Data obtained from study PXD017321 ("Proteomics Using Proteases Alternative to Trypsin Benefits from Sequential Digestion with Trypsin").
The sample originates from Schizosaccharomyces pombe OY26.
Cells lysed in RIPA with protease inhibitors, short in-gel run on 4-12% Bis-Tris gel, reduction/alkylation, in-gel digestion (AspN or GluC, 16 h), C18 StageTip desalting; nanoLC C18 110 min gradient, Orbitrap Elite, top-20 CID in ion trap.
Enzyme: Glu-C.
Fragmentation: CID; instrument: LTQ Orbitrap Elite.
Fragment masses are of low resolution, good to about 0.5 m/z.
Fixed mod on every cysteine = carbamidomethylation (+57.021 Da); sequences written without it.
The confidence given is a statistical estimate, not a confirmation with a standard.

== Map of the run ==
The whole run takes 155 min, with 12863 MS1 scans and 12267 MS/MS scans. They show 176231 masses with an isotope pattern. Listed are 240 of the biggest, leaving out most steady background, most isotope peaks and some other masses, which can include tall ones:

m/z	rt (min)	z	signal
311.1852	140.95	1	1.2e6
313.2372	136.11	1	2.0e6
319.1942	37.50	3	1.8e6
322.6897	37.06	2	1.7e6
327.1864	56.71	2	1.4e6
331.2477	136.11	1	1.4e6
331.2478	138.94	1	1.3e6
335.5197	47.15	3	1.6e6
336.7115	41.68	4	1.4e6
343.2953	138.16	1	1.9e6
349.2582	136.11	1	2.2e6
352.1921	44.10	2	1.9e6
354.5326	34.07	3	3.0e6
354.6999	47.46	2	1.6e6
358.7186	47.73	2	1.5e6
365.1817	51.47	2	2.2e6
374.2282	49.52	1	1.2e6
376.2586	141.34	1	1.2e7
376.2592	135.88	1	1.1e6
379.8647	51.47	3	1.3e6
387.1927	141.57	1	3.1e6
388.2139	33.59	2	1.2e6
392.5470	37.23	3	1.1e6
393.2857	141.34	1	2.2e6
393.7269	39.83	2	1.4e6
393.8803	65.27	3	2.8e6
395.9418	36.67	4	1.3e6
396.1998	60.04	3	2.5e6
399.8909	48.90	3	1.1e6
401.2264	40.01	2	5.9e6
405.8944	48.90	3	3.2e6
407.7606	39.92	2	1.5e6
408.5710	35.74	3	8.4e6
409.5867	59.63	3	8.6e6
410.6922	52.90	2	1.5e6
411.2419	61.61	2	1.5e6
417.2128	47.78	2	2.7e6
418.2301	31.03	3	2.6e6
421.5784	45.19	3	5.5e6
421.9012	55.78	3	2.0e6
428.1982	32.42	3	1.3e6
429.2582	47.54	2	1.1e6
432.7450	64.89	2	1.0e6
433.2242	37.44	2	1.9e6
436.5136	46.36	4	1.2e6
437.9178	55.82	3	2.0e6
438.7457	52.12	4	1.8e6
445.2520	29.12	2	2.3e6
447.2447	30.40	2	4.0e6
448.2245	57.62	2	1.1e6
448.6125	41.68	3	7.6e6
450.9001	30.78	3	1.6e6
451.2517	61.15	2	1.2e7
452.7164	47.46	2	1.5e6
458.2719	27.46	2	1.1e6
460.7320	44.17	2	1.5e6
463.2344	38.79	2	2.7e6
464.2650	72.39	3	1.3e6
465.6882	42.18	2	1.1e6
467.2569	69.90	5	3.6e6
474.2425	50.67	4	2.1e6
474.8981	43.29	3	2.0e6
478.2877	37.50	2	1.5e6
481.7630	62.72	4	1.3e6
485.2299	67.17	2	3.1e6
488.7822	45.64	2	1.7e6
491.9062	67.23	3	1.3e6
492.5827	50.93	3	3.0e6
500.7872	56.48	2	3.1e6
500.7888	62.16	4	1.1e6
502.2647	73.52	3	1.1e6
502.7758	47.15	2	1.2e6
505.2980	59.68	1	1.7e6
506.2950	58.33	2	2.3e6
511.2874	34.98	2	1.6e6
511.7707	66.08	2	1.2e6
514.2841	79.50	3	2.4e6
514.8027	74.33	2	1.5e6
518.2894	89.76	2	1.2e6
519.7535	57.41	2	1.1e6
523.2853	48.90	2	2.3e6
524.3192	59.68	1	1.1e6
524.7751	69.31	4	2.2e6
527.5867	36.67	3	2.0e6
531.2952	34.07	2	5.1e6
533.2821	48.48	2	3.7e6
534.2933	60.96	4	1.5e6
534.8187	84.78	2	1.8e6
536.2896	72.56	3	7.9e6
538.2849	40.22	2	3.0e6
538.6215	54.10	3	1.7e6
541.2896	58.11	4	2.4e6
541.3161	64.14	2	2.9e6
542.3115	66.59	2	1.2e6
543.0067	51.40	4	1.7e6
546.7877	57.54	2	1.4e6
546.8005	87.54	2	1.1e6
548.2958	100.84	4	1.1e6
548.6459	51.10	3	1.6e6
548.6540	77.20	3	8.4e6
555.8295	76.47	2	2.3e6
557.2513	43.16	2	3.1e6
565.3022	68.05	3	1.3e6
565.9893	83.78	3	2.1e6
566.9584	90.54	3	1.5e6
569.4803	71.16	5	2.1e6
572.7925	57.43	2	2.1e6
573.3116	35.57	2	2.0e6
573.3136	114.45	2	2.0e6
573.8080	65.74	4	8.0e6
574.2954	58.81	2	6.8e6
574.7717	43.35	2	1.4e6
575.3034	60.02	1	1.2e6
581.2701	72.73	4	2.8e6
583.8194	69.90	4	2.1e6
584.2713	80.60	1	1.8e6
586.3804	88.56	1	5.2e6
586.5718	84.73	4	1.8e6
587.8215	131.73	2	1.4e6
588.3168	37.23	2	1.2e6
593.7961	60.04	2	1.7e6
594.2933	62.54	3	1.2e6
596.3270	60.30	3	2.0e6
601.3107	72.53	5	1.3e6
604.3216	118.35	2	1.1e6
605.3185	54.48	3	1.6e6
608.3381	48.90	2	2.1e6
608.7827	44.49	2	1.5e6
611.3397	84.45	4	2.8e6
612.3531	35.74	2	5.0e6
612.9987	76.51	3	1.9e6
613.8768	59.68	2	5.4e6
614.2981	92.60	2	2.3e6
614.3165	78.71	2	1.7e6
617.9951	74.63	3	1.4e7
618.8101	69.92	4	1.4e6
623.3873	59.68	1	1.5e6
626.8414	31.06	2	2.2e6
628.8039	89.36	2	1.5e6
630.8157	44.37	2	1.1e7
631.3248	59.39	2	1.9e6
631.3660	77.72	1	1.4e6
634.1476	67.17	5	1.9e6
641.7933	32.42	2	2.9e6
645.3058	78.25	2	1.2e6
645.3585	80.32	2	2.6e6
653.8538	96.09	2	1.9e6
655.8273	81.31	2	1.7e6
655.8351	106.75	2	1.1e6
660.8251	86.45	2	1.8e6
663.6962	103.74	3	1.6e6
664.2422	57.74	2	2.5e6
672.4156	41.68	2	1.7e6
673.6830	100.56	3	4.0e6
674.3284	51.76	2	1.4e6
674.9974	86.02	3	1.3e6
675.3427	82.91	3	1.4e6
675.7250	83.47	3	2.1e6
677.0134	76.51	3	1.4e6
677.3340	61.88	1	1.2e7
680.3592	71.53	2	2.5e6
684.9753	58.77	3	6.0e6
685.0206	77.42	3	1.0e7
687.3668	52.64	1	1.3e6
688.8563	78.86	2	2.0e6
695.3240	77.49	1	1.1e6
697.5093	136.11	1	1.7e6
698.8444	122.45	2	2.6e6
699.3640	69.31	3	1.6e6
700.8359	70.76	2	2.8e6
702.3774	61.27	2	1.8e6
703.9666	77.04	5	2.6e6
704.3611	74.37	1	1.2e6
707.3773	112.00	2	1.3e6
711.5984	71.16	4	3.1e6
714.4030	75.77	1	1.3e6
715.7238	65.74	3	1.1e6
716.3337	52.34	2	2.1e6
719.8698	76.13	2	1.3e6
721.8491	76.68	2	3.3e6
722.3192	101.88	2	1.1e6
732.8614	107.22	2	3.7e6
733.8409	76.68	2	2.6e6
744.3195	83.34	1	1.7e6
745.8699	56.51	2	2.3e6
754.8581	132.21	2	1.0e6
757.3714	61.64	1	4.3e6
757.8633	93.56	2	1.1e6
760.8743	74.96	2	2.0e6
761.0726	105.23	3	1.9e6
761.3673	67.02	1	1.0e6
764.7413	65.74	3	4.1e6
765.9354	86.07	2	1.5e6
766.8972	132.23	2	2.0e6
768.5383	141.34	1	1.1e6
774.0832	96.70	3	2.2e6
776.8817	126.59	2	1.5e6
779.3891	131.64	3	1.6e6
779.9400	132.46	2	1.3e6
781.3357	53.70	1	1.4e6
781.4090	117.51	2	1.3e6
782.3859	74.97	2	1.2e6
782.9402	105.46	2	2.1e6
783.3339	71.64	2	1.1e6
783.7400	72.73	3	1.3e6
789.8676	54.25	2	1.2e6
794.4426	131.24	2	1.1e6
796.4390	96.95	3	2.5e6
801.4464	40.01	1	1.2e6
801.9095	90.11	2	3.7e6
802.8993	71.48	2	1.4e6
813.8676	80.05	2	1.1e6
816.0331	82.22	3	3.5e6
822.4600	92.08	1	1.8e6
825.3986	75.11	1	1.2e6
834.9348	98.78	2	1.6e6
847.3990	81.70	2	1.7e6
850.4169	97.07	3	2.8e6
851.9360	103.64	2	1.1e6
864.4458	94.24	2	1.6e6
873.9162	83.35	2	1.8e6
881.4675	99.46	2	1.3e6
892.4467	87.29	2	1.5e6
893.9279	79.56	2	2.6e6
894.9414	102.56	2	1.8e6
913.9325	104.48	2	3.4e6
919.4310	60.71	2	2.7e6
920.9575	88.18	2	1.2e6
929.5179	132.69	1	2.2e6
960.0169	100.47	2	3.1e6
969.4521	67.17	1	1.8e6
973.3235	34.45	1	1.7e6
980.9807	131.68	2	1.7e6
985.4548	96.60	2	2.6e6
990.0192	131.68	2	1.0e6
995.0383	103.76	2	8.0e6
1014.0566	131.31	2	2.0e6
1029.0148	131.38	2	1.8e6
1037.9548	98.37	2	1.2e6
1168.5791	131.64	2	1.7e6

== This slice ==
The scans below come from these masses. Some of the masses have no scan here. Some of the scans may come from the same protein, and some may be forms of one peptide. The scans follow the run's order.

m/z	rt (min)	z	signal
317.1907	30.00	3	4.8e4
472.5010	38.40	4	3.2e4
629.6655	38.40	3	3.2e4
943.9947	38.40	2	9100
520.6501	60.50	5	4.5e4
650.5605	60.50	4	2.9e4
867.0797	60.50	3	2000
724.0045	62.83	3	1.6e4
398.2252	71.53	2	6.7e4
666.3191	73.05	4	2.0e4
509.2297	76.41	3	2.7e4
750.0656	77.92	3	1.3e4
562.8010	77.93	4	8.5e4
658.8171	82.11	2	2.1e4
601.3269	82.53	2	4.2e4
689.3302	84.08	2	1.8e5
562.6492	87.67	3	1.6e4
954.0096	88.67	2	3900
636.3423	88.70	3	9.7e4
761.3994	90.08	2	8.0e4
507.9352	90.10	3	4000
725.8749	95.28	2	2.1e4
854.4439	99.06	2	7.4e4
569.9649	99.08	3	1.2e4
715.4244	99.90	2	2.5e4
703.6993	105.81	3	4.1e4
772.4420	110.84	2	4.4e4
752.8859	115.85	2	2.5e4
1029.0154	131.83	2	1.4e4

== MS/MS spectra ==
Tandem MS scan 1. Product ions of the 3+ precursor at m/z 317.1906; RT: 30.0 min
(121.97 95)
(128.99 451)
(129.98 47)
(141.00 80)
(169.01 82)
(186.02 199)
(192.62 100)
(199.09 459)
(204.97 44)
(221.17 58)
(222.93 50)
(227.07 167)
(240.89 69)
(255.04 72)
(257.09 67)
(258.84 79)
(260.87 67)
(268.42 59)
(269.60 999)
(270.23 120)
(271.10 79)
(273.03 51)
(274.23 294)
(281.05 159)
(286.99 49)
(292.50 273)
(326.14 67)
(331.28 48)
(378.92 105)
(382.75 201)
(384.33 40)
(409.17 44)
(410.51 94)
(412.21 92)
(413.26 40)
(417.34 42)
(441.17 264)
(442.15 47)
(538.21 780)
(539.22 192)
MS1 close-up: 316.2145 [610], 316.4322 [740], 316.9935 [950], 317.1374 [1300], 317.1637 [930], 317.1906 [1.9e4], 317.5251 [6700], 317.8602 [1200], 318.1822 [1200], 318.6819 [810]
Marked peaks: none made
Assignment: not identified

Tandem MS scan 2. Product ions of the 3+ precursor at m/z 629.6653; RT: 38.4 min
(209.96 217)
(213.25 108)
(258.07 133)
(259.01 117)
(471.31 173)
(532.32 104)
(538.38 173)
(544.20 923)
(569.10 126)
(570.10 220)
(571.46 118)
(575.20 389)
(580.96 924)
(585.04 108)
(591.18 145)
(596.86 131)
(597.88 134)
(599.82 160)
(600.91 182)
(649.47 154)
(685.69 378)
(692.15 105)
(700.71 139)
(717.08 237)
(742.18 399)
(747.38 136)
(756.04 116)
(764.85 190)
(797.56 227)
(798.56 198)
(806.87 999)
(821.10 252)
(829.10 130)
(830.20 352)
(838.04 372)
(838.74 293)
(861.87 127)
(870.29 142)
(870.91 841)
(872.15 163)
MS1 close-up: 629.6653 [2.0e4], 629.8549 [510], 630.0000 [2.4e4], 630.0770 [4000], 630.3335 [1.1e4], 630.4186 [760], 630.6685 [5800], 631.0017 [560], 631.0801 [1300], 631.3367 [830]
Marked peaks:
213.25,b2
258.07,y2-H2O
471.31,b9++
580.96,b16+++
596.86,y16+++
599.82,b11++
649.47,b12++
717.08,y13++
742.18,b14++
797.56,b15-H2O++
806.87,b15++
838.04,y15++
870.91,b16++
Assignment: VLNKGVSKDEKVANEQE 99%
From: Probable 26S proteasome regulatory subunit rpn6 (rpn6, Q9P7S2)

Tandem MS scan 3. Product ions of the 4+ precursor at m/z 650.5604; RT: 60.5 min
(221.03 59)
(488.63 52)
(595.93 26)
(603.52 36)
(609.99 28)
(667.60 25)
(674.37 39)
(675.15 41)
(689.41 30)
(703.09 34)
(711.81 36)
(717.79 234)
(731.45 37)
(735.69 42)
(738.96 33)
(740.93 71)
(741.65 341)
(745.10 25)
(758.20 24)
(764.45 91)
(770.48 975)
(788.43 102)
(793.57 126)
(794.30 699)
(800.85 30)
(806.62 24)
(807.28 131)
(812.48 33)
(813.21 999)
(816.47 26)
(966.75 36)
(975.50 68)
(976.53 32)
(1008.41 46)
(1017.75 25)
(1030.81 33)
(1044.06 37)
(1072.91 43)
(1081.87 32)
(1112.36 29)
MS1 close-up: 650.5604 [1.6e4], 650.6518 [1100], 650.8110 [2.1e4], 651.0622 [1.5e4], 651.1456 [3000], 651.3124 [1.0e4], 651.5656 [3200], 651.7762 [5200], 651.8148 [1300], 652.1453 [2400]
Marked peaks:
221.03,b2
717.79,y19+++
740.93,y13++
764.45,y21-H2O+++ or y21-NH3+++
770.48,y21+++
793.57,b8
813.21,b15++
975.50,y9
976.53,y9 isotope
Assignment: YGASAEDVARVCHAHPTLSEATKE 90%
From: Dihydrolipoyl dehydrogenase, mitochondrial (dld1, O00087)

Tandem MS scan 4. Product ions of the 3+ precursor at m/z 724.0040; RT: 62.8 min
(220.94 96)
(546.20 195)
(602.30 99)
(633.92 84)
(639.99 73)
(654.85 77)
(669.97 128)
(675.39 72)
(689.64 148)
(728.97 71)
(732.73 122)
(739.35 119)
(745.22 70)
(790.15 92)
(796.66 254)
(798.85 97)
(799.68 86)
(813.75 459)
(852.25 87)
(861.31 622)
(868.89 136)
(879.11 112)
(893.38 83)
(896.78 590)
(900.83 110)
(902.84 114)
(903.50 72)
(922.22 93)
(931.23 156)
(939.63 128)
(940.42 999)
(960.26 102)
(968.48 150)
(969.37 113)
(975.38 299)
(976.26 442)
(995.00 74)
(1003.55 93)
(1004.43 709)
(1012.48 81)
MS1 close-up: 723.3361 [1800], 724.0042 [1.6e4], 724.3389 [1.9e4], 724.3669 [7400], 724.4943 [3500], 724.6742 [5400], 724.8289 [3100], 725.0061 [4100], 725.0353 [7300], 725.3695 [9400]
Marked peaks:
220.94,b2
546.20,y5
669.97,y19+++
689.64,y12++
739.35,y13++
796.66,y14++
861.31,b16++ or y15++
896.78,y16++
940.42,y17++
968.48,b18++
975.38,y18++
995.00,y19-H2O++
1004.43,y19++
Assignment: YGASAEDVARVCHAHPTLSE 99%
From: Dihydrolipoyl dehydrogenase, mitochondrial (dld1, O00087)

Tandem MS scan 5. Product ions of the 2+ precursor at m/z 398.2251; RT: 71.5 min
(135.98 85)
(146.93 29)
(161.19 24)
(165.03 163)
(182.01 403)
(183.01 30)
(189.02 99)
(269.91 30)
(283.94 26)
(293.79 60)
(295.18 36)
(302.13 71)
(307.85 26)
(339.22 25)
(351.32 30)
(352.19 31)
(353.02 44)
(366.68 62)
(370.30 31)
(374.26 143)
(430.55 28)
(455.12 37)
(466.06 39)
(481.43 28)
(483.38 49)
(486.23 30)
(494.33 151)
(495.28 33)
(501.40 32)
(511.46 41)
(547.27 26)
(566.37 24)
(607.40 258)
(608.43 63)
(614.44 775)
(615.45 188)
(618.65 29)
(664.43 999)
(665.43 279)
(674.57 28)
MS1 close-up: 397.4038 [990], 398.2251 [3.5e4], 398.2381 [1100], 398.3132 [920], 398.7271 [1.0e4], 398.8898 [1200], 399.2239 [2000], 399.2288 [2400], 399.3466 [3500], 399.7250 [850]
Marked peaks:
135.98,immonium Y
161.19,a2
165.03,y1-NH3
182.01,y1
189.02,b2
295.18,y2
302.13,b3
483.38,b5-H2O
494.33,y4
495.28,y4 isotope
501.40,b5
607.40,y5
608.43,y5 isotope
614.44,b6
615.45,b6 isotope
664.43,y6
665.43,y6 isotope
Assignment: MGLKALY 99%
From: 6,7-dimethyl-8-ribityllumazine synthase (rib4, Q9UUB1)

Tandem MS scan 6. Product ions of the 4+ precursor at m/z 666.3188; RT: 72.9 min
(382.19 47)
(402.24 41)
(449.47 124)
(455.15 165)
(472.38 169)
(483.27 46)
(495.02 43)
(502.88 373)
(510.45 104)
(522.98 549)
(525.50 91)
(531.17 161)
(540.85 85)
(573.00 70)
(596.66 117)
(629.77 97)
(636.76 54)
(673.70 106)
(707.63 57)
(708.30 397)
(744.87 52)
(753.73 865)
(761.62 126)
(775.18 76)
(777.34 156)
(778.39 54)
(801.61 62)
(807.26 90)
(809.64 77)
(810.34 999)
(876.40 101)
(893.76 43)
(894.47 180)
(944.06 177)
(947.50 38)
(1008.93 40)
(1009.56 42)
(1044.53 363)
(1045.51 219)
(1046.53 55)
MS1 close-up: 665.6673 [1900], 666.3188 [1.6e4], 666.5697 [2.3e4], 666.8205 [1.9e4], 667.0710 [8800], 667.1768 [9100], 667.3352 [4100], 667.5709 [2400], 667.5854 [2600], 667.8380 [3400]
Marked peaks:
382.19,y3
449.47,b12+++
483.27,y4
502.88,b13+++
522.98,y9++
596.66,b16+++
673.70,b12++
753.73,b13++
777.34,y6
778.39,y6 isotope
810.34,b14++
876.40,y7
947.50,y8
1008.93,b18++
1044.53,y9
1045.51,y9 isotope
Assignment: YIAKGQGHVNYNCIPAVMYTHPE 90%
From: Dihydrolipoyl dehydrogenase, mitochondrial (dld1, O00087)

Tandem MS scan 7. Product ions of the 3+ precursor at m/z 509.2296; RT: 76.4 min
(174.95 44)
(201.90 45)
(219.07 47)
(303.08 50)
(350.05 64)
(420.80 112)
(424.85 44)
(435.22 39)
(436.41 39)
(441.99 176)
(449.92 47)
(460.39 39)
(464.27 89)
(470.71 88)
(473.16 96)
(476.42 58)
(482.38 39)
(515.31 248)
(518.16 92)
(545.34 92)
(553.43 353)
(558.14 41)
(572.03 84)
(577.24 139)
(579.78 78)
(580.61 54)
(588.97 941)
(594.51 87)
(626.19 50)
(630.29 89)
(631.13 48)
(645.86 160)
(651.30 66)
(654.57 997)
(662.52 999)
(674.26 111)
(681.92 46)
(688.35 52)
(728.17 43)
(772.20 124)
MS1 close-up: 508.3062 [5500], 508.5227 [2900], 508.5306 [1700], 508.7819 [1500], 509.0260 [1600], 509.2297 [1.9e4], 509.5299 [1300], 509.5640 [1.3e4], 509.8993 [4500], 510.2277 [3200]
Marked peaks:
219.07,b2
303.08,y2
350.05,b3
424.85,y7++
518.16,y8++
553.43,y9++
588.97,y10++
654.57,y11++
688.35,y6
Assignment: AM[Oxidation]MAAWCGKSIHF 80%; alternatively AMM[Oxidation]AAWCGKSIHF 15%
Too few site-determining ions to place the modification firmly.
From: Dihydrolipoyl dehydrogenase, mitochondrial (dld1, O00087)

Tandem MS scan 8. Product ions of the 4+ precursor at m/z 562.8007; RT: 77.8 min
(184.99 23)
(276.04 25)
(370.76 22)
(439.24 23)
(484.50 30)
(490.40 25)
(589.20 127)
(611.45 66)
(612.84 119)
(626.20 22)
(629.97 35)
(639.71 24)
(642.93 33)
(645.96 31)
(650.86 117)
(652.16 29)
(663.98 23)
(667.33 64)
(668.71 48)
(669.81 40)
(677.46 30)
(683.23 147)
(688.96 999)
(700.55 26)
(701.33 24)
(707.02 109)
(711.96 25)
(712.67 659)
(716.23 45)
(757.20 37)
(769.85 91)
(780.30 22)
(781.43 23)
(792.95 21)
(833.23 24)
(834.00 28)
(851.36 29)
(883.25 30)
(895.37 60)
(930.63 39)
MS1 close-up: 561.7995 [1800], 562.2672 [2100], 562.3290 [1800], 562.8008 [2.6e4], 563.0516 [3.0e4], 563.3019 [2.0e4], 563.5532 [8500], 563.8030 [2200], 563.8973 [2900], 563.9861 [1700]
Marked peaks:
184.99,b2
276.04,y2
439.24,y3
589.20,y15+++
611.45,y10++
612.84,y16+++
650.86,y17+++
667.33,y5
688.96,y18+++
712.67,y19+++
769.85,y13++
781.43,b8-NH3
851.36,y7
883.25,y15++
Assignment: LANNAVKSNDIEKAIDLYKE 99%
From: Probable 26S proteasome regulatory subunit rpn6 (rpn6, Q9P7S2)

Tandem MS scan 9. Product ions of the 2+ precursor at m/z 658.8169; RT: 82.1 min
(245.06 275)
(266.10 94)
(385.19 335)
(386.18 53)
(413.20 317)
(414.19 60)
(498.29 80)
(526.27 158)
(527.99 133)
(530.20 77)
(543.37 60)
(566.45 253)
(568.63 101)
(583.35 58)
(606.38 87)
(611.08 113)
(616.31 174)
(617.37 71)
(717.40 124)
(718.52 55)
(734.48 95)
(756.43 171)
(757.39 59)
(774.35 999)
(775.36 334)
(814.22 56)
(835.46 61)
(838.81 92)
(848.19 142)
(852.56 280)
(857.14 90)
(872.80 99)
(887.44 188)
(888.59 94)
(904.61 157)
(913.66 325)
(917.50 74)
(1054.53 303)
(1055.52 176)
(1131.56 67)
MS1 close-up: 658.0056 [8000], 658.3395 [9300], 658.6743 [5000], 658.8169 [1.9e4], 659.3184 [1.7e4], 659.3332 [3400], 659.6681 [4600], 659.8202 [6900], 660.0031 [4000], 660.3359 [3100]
Marked peaks:
245.06,y2
266.10,b3-NH3
413.20,b4-NH3
414.19,b4-NH3 isotope
526.27,b5-NH3
543.37,b5
566.45,y10++
583.35,b6-NH3
616.31,y5
617.37,y5 isotope
717.40,y6
718.52,y6 isotope
756.43,y7-H2O
757.39,y7-H2O isotope
774.35,y7
775.36,y7 isotope
887.44,y8
888.59,y8 isotope
917.50,b9-H2O
1054.53,b10-H2O
1131.56,y10
Assignment: QGPFLGTSFHPE 99%
From: Uncharacterized glutaminase C222.08c (SPAC222.08c, Q9UTE4)

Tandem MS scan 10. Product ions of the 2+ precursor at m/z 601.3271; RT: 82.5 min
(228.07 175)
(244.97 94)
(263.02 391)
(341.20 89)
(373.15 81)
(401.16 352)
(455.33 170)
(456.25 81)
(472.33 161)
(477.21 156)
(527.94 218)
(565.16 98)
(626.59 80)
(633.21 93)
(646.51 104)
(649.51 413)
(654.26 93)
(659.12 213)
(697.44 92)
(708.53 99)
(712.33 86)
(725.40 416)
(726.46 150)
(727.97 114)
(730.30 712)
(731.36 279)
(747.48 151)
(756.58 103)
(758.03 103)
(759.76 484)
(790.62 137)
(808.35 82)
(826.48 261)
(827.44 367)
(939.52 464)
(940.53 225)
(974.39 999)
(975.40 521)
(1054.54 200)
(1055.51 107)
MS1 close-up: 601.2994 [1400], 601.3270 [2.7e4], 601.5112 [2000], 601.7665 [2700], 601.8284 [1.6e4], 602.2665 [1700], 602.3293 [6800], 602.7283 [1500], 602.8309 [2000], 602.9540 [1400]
Marked peaks:
228.07,b2
244.97,y2-H2O
263.02,y2
455.33,b4-NH3
472.33,b4
477.21,y4
527.94,b10++
633.21,y6
697.44,a7
712.33,y7-H2O
725.40,b7
726.46,b7 isotope
730.30,y7
731.36,y7 isotope
808.35,b8-H2O
826.48,b8
939.52,b9
940.53,b9 isotope
974.39,y9
975.40,y9 isotope
1054.54,b10
1055.51,b10 isotope
Assignment: VKPFPGVTIDE 99%
From: Dihydrolipoyl dehydrogenase, mitochondrial (dld1, O00087)

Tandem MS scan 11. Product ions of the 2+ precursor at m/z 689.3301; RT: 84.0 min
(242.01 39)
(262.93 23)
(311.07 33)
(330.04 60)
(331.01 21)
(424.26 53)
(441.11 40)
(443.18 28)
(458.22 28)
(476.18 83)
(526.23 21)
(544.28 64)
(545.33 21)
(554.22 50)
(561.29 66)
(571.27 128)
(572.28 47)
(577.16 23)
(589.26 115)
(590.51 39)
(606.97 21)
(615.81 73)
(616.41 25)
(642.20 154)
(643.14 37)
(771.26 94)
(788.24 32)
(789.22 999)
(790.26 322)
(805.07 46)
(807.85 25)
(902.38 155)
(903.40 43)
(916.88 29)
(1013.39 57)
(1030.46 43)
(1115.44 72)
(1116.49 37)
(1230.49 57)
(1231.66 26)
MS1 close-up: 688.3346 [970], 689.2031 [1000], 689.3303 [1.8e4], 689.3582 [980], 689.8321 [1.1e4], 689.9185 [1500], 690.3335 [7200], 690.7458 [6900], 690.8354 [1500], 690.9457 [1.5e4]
Marked peaks:
262.93,y2
330.04,b3-H2O
458.22,b4-H2O
476.18,b4
561.29,a5
571.27,b5-H2O
577.16,y5
589.26,b5
771.26,y7-H2O
789.22,y7
790.26,y7 isotope
902.38,y8
903.40,y8 isotope
1013.39,y9-NH3
1030.46,y9
1115.44,b10
1116.49,b10 isotope
Assignment: FSIQIPDKDADE 99%
From: Putative acyl carrier protein, mitochondrial (SPAC4H3.09, Q10217)

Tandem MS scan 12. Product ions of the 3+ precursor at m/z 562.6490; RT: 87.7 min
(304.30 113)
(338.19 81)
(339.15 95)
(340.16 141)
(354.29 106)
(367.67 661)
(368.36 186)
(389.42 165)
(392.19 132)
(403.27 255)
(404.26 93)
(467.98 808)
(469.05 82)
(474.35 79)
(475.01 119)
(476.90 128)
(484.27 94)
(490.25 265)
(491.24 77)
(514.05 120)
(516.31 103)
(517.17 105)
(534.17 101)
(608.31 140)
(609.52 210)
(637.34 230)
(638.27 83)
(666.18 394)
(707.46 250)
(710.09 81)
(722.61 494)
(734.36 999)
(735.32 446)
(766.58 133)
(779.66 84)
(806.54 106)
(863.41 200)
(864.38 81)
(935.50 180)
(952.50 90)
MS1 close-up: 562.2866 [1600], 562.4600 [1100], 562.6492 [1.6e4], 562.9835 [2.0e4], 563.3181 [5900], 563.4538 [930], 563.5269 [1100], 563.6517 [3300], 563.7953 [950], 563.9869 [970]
Marked peaks:
338.19,b3-H2O
339.15,b3-NH3
367.67,y6++
403.27,y3 or b7-H2O++
467.98,b8-H2O++
476.90,b8++
490.25,y4
491.24,y4 isotope
516.31,b9-H2O++
608.31,b5-NH3
609.52,y10++
637.34,y5
638.27,y5 isotope
666.18,y11++
722.61,y12++
734.36,y6
735.32,y6 isotope
779.66,y13++
863.41,y7
864.38,y7 isotope
952.50,b8
Assignment: QNLLRVVEPFSRVE 99%
From: Probable 26S proteasome regulatory subunit rpn6 (rpn6, Q9P7S2)

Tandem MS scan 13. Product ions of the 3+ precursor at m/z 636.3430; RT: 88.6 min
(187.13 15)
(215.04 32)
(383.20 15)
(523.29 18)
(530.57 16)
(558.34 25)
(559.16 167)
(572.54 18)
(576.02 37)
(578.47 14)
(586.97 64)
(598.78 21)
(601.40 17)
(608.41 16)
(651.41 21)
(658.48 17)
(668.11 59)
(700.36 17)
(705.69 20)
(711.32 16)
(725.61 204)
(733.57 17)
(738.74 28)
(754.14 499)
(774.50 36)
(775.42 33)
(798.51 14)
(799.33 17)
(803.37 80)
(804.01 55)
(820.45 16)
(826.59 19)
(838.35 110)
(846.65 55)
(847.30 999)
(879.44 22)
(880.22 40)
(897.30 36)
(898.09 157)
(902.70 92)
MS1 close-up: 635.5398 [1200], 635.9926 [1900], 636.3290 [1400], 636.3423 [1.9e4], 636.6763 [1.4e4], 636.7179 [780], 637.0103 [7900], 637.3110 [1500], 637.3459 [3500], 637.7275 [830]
Marked peaks:
215.04,b2
558.34,y5
559.16,y16-H2O+++
576.02,y10++
598.78,y17+++
668.11,y12++
725.61,y13++
754.14,y14++
803.37,y15++
838.35,y16-H2O++ or y16-NH3++
847.30,y16++
Assignment: ITSVGDAISYITKNPEAK 90%
From: Putative acyl carrier protein, mitochondrial (SPAC4H3.09, Q10217)

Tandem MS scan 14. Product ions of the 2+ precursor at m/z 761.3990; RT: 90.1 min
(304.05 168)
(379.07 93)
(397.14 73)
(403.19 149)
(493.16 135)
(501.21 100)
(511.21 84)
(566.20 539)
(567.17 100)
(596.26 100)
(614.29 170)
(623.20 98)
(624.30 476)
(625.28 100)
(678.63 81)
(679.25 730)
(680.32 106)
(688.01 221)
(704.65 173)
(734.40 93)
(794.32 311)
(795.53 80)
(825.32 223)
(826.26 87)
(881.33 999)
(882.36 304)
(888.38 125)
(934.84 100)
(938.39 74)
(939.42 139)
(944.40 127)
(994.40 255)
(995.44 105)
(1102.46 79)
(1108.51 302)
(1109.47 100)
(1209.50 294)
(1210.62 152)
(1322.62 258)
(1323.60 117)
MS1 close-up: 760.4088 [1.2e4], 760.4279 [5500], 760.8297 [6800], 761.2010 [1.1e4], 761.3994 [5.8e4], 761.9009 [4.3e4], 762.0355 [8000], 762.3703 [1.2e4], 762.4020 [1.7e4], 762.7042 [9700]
Marked peaks:
304.05,y2
397.14,b4-NH3
403.19,y3
511.21,b5-NH3
566.20,y4
567.17,y4 isotope
596.26,y10-H2O++
623.20,b6-H2O
624.30,b6-NH3
625.28,b6-NH3 isotope
679.25,y5
680.32,y5 isotope
688.01,b12++
794.32,y6
825.32,b8-H2O
881.33,y7
882.36,y7 isotope
938.39,b9-H2O
939.42,b9-NH3
994.40,y8
995.44,y8 isotope
1102.46,b10-NH3
1108.51,y9
1109.47,y9 isotope
1209.50,y10
1210.62,y10 isotope
1322.62,y11
1323.60,y11 isotope
Assignment: QALTNLSDLYVRE 99%
From: Probable 26S proteasome regulatory subunit rpn6 (rpn6, Q9P7S2)

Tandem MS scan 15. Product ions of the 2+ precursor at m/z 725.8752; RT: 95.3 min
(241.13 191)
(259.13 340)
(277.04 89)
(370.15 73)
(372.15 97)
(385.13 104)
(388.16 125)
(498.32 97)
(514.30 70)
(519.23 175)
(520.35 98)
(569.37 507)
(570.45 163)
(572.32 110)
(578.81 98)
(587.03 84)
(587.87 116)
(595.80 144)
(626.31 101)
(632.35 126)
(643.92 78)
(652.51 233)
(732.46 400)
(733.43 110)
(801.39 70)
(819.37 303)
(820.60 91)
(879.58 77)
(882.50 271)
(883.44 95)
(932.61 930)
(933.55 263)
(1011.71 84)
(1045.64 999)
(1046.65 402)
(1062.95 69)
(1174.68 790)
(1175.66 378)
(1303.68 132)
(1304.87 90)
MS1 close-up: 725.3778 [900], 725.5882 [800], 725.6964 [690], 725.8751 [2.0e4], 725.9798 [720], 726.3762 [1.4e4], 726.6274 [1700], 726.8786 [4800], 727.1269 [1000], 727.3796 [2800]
Marked peaks:
259.13,b2-H2O
277.04,b2
388.16,b3-NH3
519.23,y5
578.81,y11-H2O++
587.87,y11++
595.80,b11++
632.35,y6
652.51,y12++ or b12++
801.39,b7-H2O
819.37,b7
932.61,b8
1174.68,y11
1175.66,y11 isotope
1303.68,y12 or b12
Assignment: FEKLTAEINSGLE 98%
From: Uncharacterized protein C11D3.15 (SPAC11D3.15, Q10094)

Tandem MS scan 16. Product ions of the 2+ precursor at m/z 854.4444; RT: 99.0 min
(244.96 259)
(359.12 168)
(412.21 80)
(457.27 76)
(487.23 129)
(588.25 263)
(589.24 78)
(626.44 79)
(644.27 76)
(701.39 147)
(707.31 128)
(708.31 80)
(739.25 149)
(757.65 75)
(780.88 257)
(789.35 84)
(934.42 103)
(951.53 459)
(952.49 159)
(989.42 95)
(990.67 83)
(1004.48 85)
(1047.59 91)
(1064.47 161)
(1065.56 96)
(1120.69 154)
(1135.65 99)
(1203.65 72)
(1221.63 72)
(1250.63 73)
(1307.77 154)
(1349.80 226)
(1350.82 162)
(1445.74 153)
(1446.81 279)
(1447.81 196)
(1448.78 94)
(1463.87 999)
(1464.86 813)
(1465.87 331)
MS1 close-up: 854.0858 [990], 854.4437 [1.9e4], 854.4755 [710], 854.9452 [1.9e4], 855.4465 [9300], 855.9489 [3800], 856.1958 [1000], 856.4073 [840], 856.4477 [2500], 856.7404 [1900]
Marked peaks:
244.96,y2
359.12,y3
487.23,y4
588.25,y5
589.24,y5 isotope
626.44,b7-H2O
644.27,b7
701.39,y6
757.65,b8
780.88,b15++
934.42,y8-NH3
951.53,y8
952.49,y8 isotope
989.42,b10-H2O
1047.59,y9-NH3
1064.47,y9
1065.56,y9 isotope
1120.69,b11
1135.65,y10
1203.65,b12-H2O
1221.63,b12
1250.63,y11
1307.77,y12
1349.80,b13
1350.82,b13 isotope
1445.74,b14-H2O
1446.81,b14-NH3
1447.81,b14-NH3 isotope
1463.87,b14
1464.86,b14 isotope
Assignment: ITSVGDAISYITKNPE 99%
From: Putative acyl carrier protein, mitochondrial (SPAC4H3.09, Q10217)

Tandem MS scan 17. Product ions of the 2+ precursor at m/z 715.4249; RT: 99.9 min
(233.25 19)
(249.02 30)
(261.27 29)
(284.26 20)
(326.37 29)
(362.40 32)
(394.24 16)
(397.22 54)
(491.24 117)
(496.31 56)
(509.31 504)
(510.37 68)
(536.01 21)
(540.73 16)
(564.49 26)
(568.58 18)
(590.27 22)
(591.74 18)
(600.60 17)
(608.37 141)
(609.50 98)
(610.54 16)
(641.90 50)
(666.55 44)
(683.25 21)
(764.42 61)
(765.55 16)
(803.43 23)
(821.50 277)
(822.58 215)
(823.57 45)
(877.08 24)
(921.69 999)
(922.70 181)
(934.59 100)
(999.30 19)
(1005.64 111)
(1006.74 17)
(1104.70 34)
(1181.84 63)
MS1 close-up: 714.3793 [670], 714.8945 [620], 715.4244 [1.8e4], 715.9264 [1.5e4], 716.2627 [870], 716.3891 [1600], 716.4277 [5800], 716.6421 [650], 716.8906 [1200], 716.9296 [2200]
Marked peaks:
326.37,b3
394.24,y3-H2O
491.24,y4-H2O
496.31,b5
509.31,y4
510.37,y4 isotope
590.27,y5-H2O
608.37,y5
666.55,b7
764.42,y6
765.55,y6 isotope
803.43,y7-H2O
821.50,y7
921.69,b9
922.70,b9 isotope
934.59,y8
1005.64,y9
1006.74,y9 isotope
1104.70,y10
1181.84,b11
Assignment: VLLVAIGRVPYTE 99%
From: Dihydrolipoyl dehydrogenase, mitochondrial (dld1, O00087)

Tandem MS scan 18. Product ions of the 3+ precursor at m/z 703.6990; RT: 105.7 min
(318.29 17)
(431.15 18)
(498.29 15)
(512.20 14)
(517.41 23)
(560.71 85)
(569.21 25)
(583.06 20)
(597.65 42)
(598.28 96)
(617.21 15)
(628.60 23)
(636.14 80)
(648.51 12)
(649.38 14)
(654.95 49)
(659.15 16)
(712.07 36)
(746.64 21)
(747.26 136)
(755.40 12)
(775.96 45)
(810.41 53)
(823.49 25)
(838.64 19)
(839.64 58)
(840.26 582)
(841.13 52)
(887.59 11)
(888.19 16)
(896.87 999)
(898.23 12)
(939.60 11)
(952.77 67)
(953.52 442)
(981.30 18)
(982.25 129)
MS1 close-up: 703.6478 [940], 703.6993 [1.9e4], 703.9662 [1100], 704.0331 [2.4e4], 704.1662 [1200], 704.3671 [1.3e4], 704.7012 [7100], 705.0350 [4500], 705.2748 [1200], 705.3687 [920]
Marked peaks:
517.41,b15+++
560.71,b16+++ or b10-NH3++
569.21,b10++
597.65,b11++
598.28,b17+++
636.14,b18+++
747.26,b14++ or y15-H2O++
840.26,b16++
896.87,b17++
Assignment: TDRLLGVHMIGPMAGELIGE 99%
From: Dihydrolipoyl dehydrogenase, mitochondrial (dld1, O00087)

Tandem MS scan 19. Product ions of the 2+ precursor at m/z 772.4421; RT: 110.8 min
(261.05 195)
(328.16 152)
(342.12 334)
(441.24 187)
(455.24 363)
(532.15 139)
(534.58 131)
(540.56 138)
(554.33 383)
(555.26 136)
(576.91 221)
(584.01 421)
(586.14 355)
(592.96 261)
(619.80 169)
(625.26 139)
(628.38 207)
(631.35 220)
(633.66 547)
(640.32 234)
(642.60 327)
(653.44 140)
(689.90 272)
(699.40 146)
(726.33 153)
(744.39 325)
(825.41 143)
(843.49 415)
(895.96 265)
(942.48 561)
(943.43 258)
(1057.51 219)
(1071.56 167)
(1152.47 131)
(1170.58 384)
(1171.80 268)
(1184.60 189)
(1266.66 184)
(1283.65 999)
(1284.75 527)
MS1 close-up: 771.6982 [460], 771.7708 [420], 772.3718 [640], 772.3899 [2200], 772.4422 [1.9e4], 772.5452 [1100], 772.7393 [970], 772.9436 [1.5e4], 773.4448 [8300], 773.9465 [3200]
Marked peaks:
261.05,y2
455.24,b4
586.14,b5
625.26,b6-H2O
642.60,b12++
726.33,b7-H2O
744.39,b7
825.41,b8-H2O
843.49,b8
942.48,b9
943.43,b9 isotope
1057.51,b10
1071.56,y10-H2O
1170.58,b11
1266.66,b12-NH3
1283.65,b12
1284.75,b12 isotope
Assignment: VIKNMGTVVDLLIE 99%
From: Probable 26S proteasome regulatory subunit rpn6 (rpn6, Q9P7S2)

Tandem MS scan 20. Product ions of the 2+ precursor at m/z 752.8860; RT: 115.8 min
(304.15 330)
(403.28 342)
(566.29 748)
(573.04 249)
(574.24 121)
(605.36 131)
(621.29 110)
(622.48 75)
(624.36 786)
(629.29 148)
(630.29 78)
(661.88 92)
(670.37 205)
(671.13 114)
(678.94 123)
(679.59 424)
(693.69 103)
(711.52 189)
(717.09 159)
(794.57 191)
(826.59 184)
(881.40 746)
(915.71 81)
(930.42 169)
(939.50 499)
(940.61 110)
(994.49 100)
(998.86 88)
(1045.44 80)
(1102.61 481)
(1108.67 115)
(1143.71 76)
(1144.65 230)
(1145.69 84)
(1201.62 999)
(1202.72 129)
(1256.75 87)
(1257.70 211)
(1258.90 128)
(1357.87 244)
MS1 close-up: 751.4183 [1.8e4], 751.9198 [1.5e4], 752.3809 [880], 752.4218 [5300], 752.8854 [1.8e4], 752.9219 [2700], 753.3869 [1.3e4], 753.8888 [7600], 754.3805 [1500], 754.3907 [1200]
Relative to scan 14, this peptide measures about 17.03 Da lighter. Recurring here: scan 14's y2, y3, y4, y6, y7, y8 and y9.
Marked peaks:
304.15,y2
403.28,y3
566.29,y4
605.36,y10++
624.36,b6
661.88,y11++
679.59,y5 or b12++
711.52,b7
794.57,y6
826.59,b8
881.40,y7
939.50,b9
940.61,b9 isotope
994.49,y8
1102.61,b10
1108.67,y9
1201.62,b11
1202.72,b11 isotope
1357.87,b12
Assignment: [Gln->pyro-Glu]-QALTNLSDLYVRE 99%
From: Probable 26S proteasome regulatory subunit rpn6 (rpn6, Q9P7S2)

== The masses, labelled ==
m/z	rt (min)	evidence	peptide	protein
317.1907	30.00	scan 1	unlabelled	-
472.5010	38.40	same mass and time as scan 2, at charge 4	VLNKGVSKDEKVANEQE	rpn6
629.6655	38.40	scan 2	VLNKGVSKDEKVANEQE	rpn6
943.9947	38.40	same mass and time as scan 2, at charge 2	VLNKGVSKDEKVANEQE	rpn6
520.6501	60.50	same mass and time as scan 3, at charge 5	YGASAEDVARVCHAHPTLSEATKE	dld1
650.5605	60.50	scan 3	YGASAEDVARVCHAHPTLSEATKE	dld1
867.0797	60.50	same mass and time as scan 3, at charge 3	YGASAEDVARVCHAHPTLSEATKE	dld1
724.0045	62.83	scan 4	YGASAEDVARVCHAHPTLSE	dld1
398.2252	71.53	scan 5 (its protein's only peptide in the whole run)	MGLKALY	rib4 (rests on one peptide)
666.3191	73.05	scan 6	YIAKGQGHVNYNCIPAVMYTHPE	dld1
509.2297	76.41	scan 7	AM[Oxidation]MAAWCGKSIHF (site uncertain)	dld1
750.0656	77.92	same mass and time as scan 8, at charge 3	LANNAVKSNDIEKAIDLYKE	rpn6
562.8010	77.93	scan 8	LANNAVKSNDIEKAIDLYKE	rpn6
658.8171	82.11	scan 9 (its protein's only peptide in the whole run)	QGPFLGTSFHPE	SPAC222.08c (rests on one peptide)
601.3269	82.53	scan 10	VKPFPGVTIDE	dld1
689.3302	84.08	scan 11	FSIQIPDKDADE	SPAC4H3.09
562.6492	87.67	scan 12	QNLLRVVEPFSRVE	rpn6
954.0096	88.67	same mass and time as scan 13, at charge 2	ITSVGDAISYITKNPEAK	SPAC4H3.09
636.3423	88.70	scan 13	ITSVGDAISYITKNPEAK	SPAC4H3.09
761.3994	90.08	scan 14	QALTNLSDLYVRE	rpn6
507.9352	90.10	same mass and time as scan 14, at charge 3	QALTNLSDLYVRE	rpn6
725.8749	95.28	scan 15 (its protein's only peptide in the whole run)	FEKLTAEINSGLE	SPAC11D3.15 (rests on one peptide)
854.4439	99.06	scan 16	ITSVGDAISYITKNPE	SPAC4H3.09
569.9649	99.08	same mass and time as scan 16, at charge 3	ITSVGDAISYITKNPE	SPAC4H3.09
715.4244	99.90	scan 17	VLLVAIGRVPYTE	dld1
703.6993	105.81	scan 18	TDRLLGVHMIGPMAGELIGE	dld1
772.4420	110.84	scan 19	VIKNMGTVVDLLIE	rpn6
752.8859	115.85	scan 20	[Gln->pyro-Glu]-QALTNLSDLYVRE	rpn6
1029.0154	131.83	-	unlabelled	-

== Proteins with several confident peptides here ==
- Scans 2, 8, 12, 14, 19 and 20: 5 peptides of Probable 26S proteasome regulatory subunit rpn6 (rpn6, Q9P7S2). These scans cover residues 9-58, 331-344 and 401-414 of its 421 residues.
- Scans 3, 4, 6, 7, 10, 17 and 18: 7 peptides of Dihydrolipoyl dehydrogenase, mitochondrial (dld1, O00087). These scans cover residues 191-201, 310-322, 378-400, 449-468 and 475-511 of its 511 residues.
- Scans 11, 13 and 16: 3 peptides of Putative acyl carrier protein, mitochondrial (SPAC4H3.09, Q10217). These scans cover residues 83-112 of its 112 residues.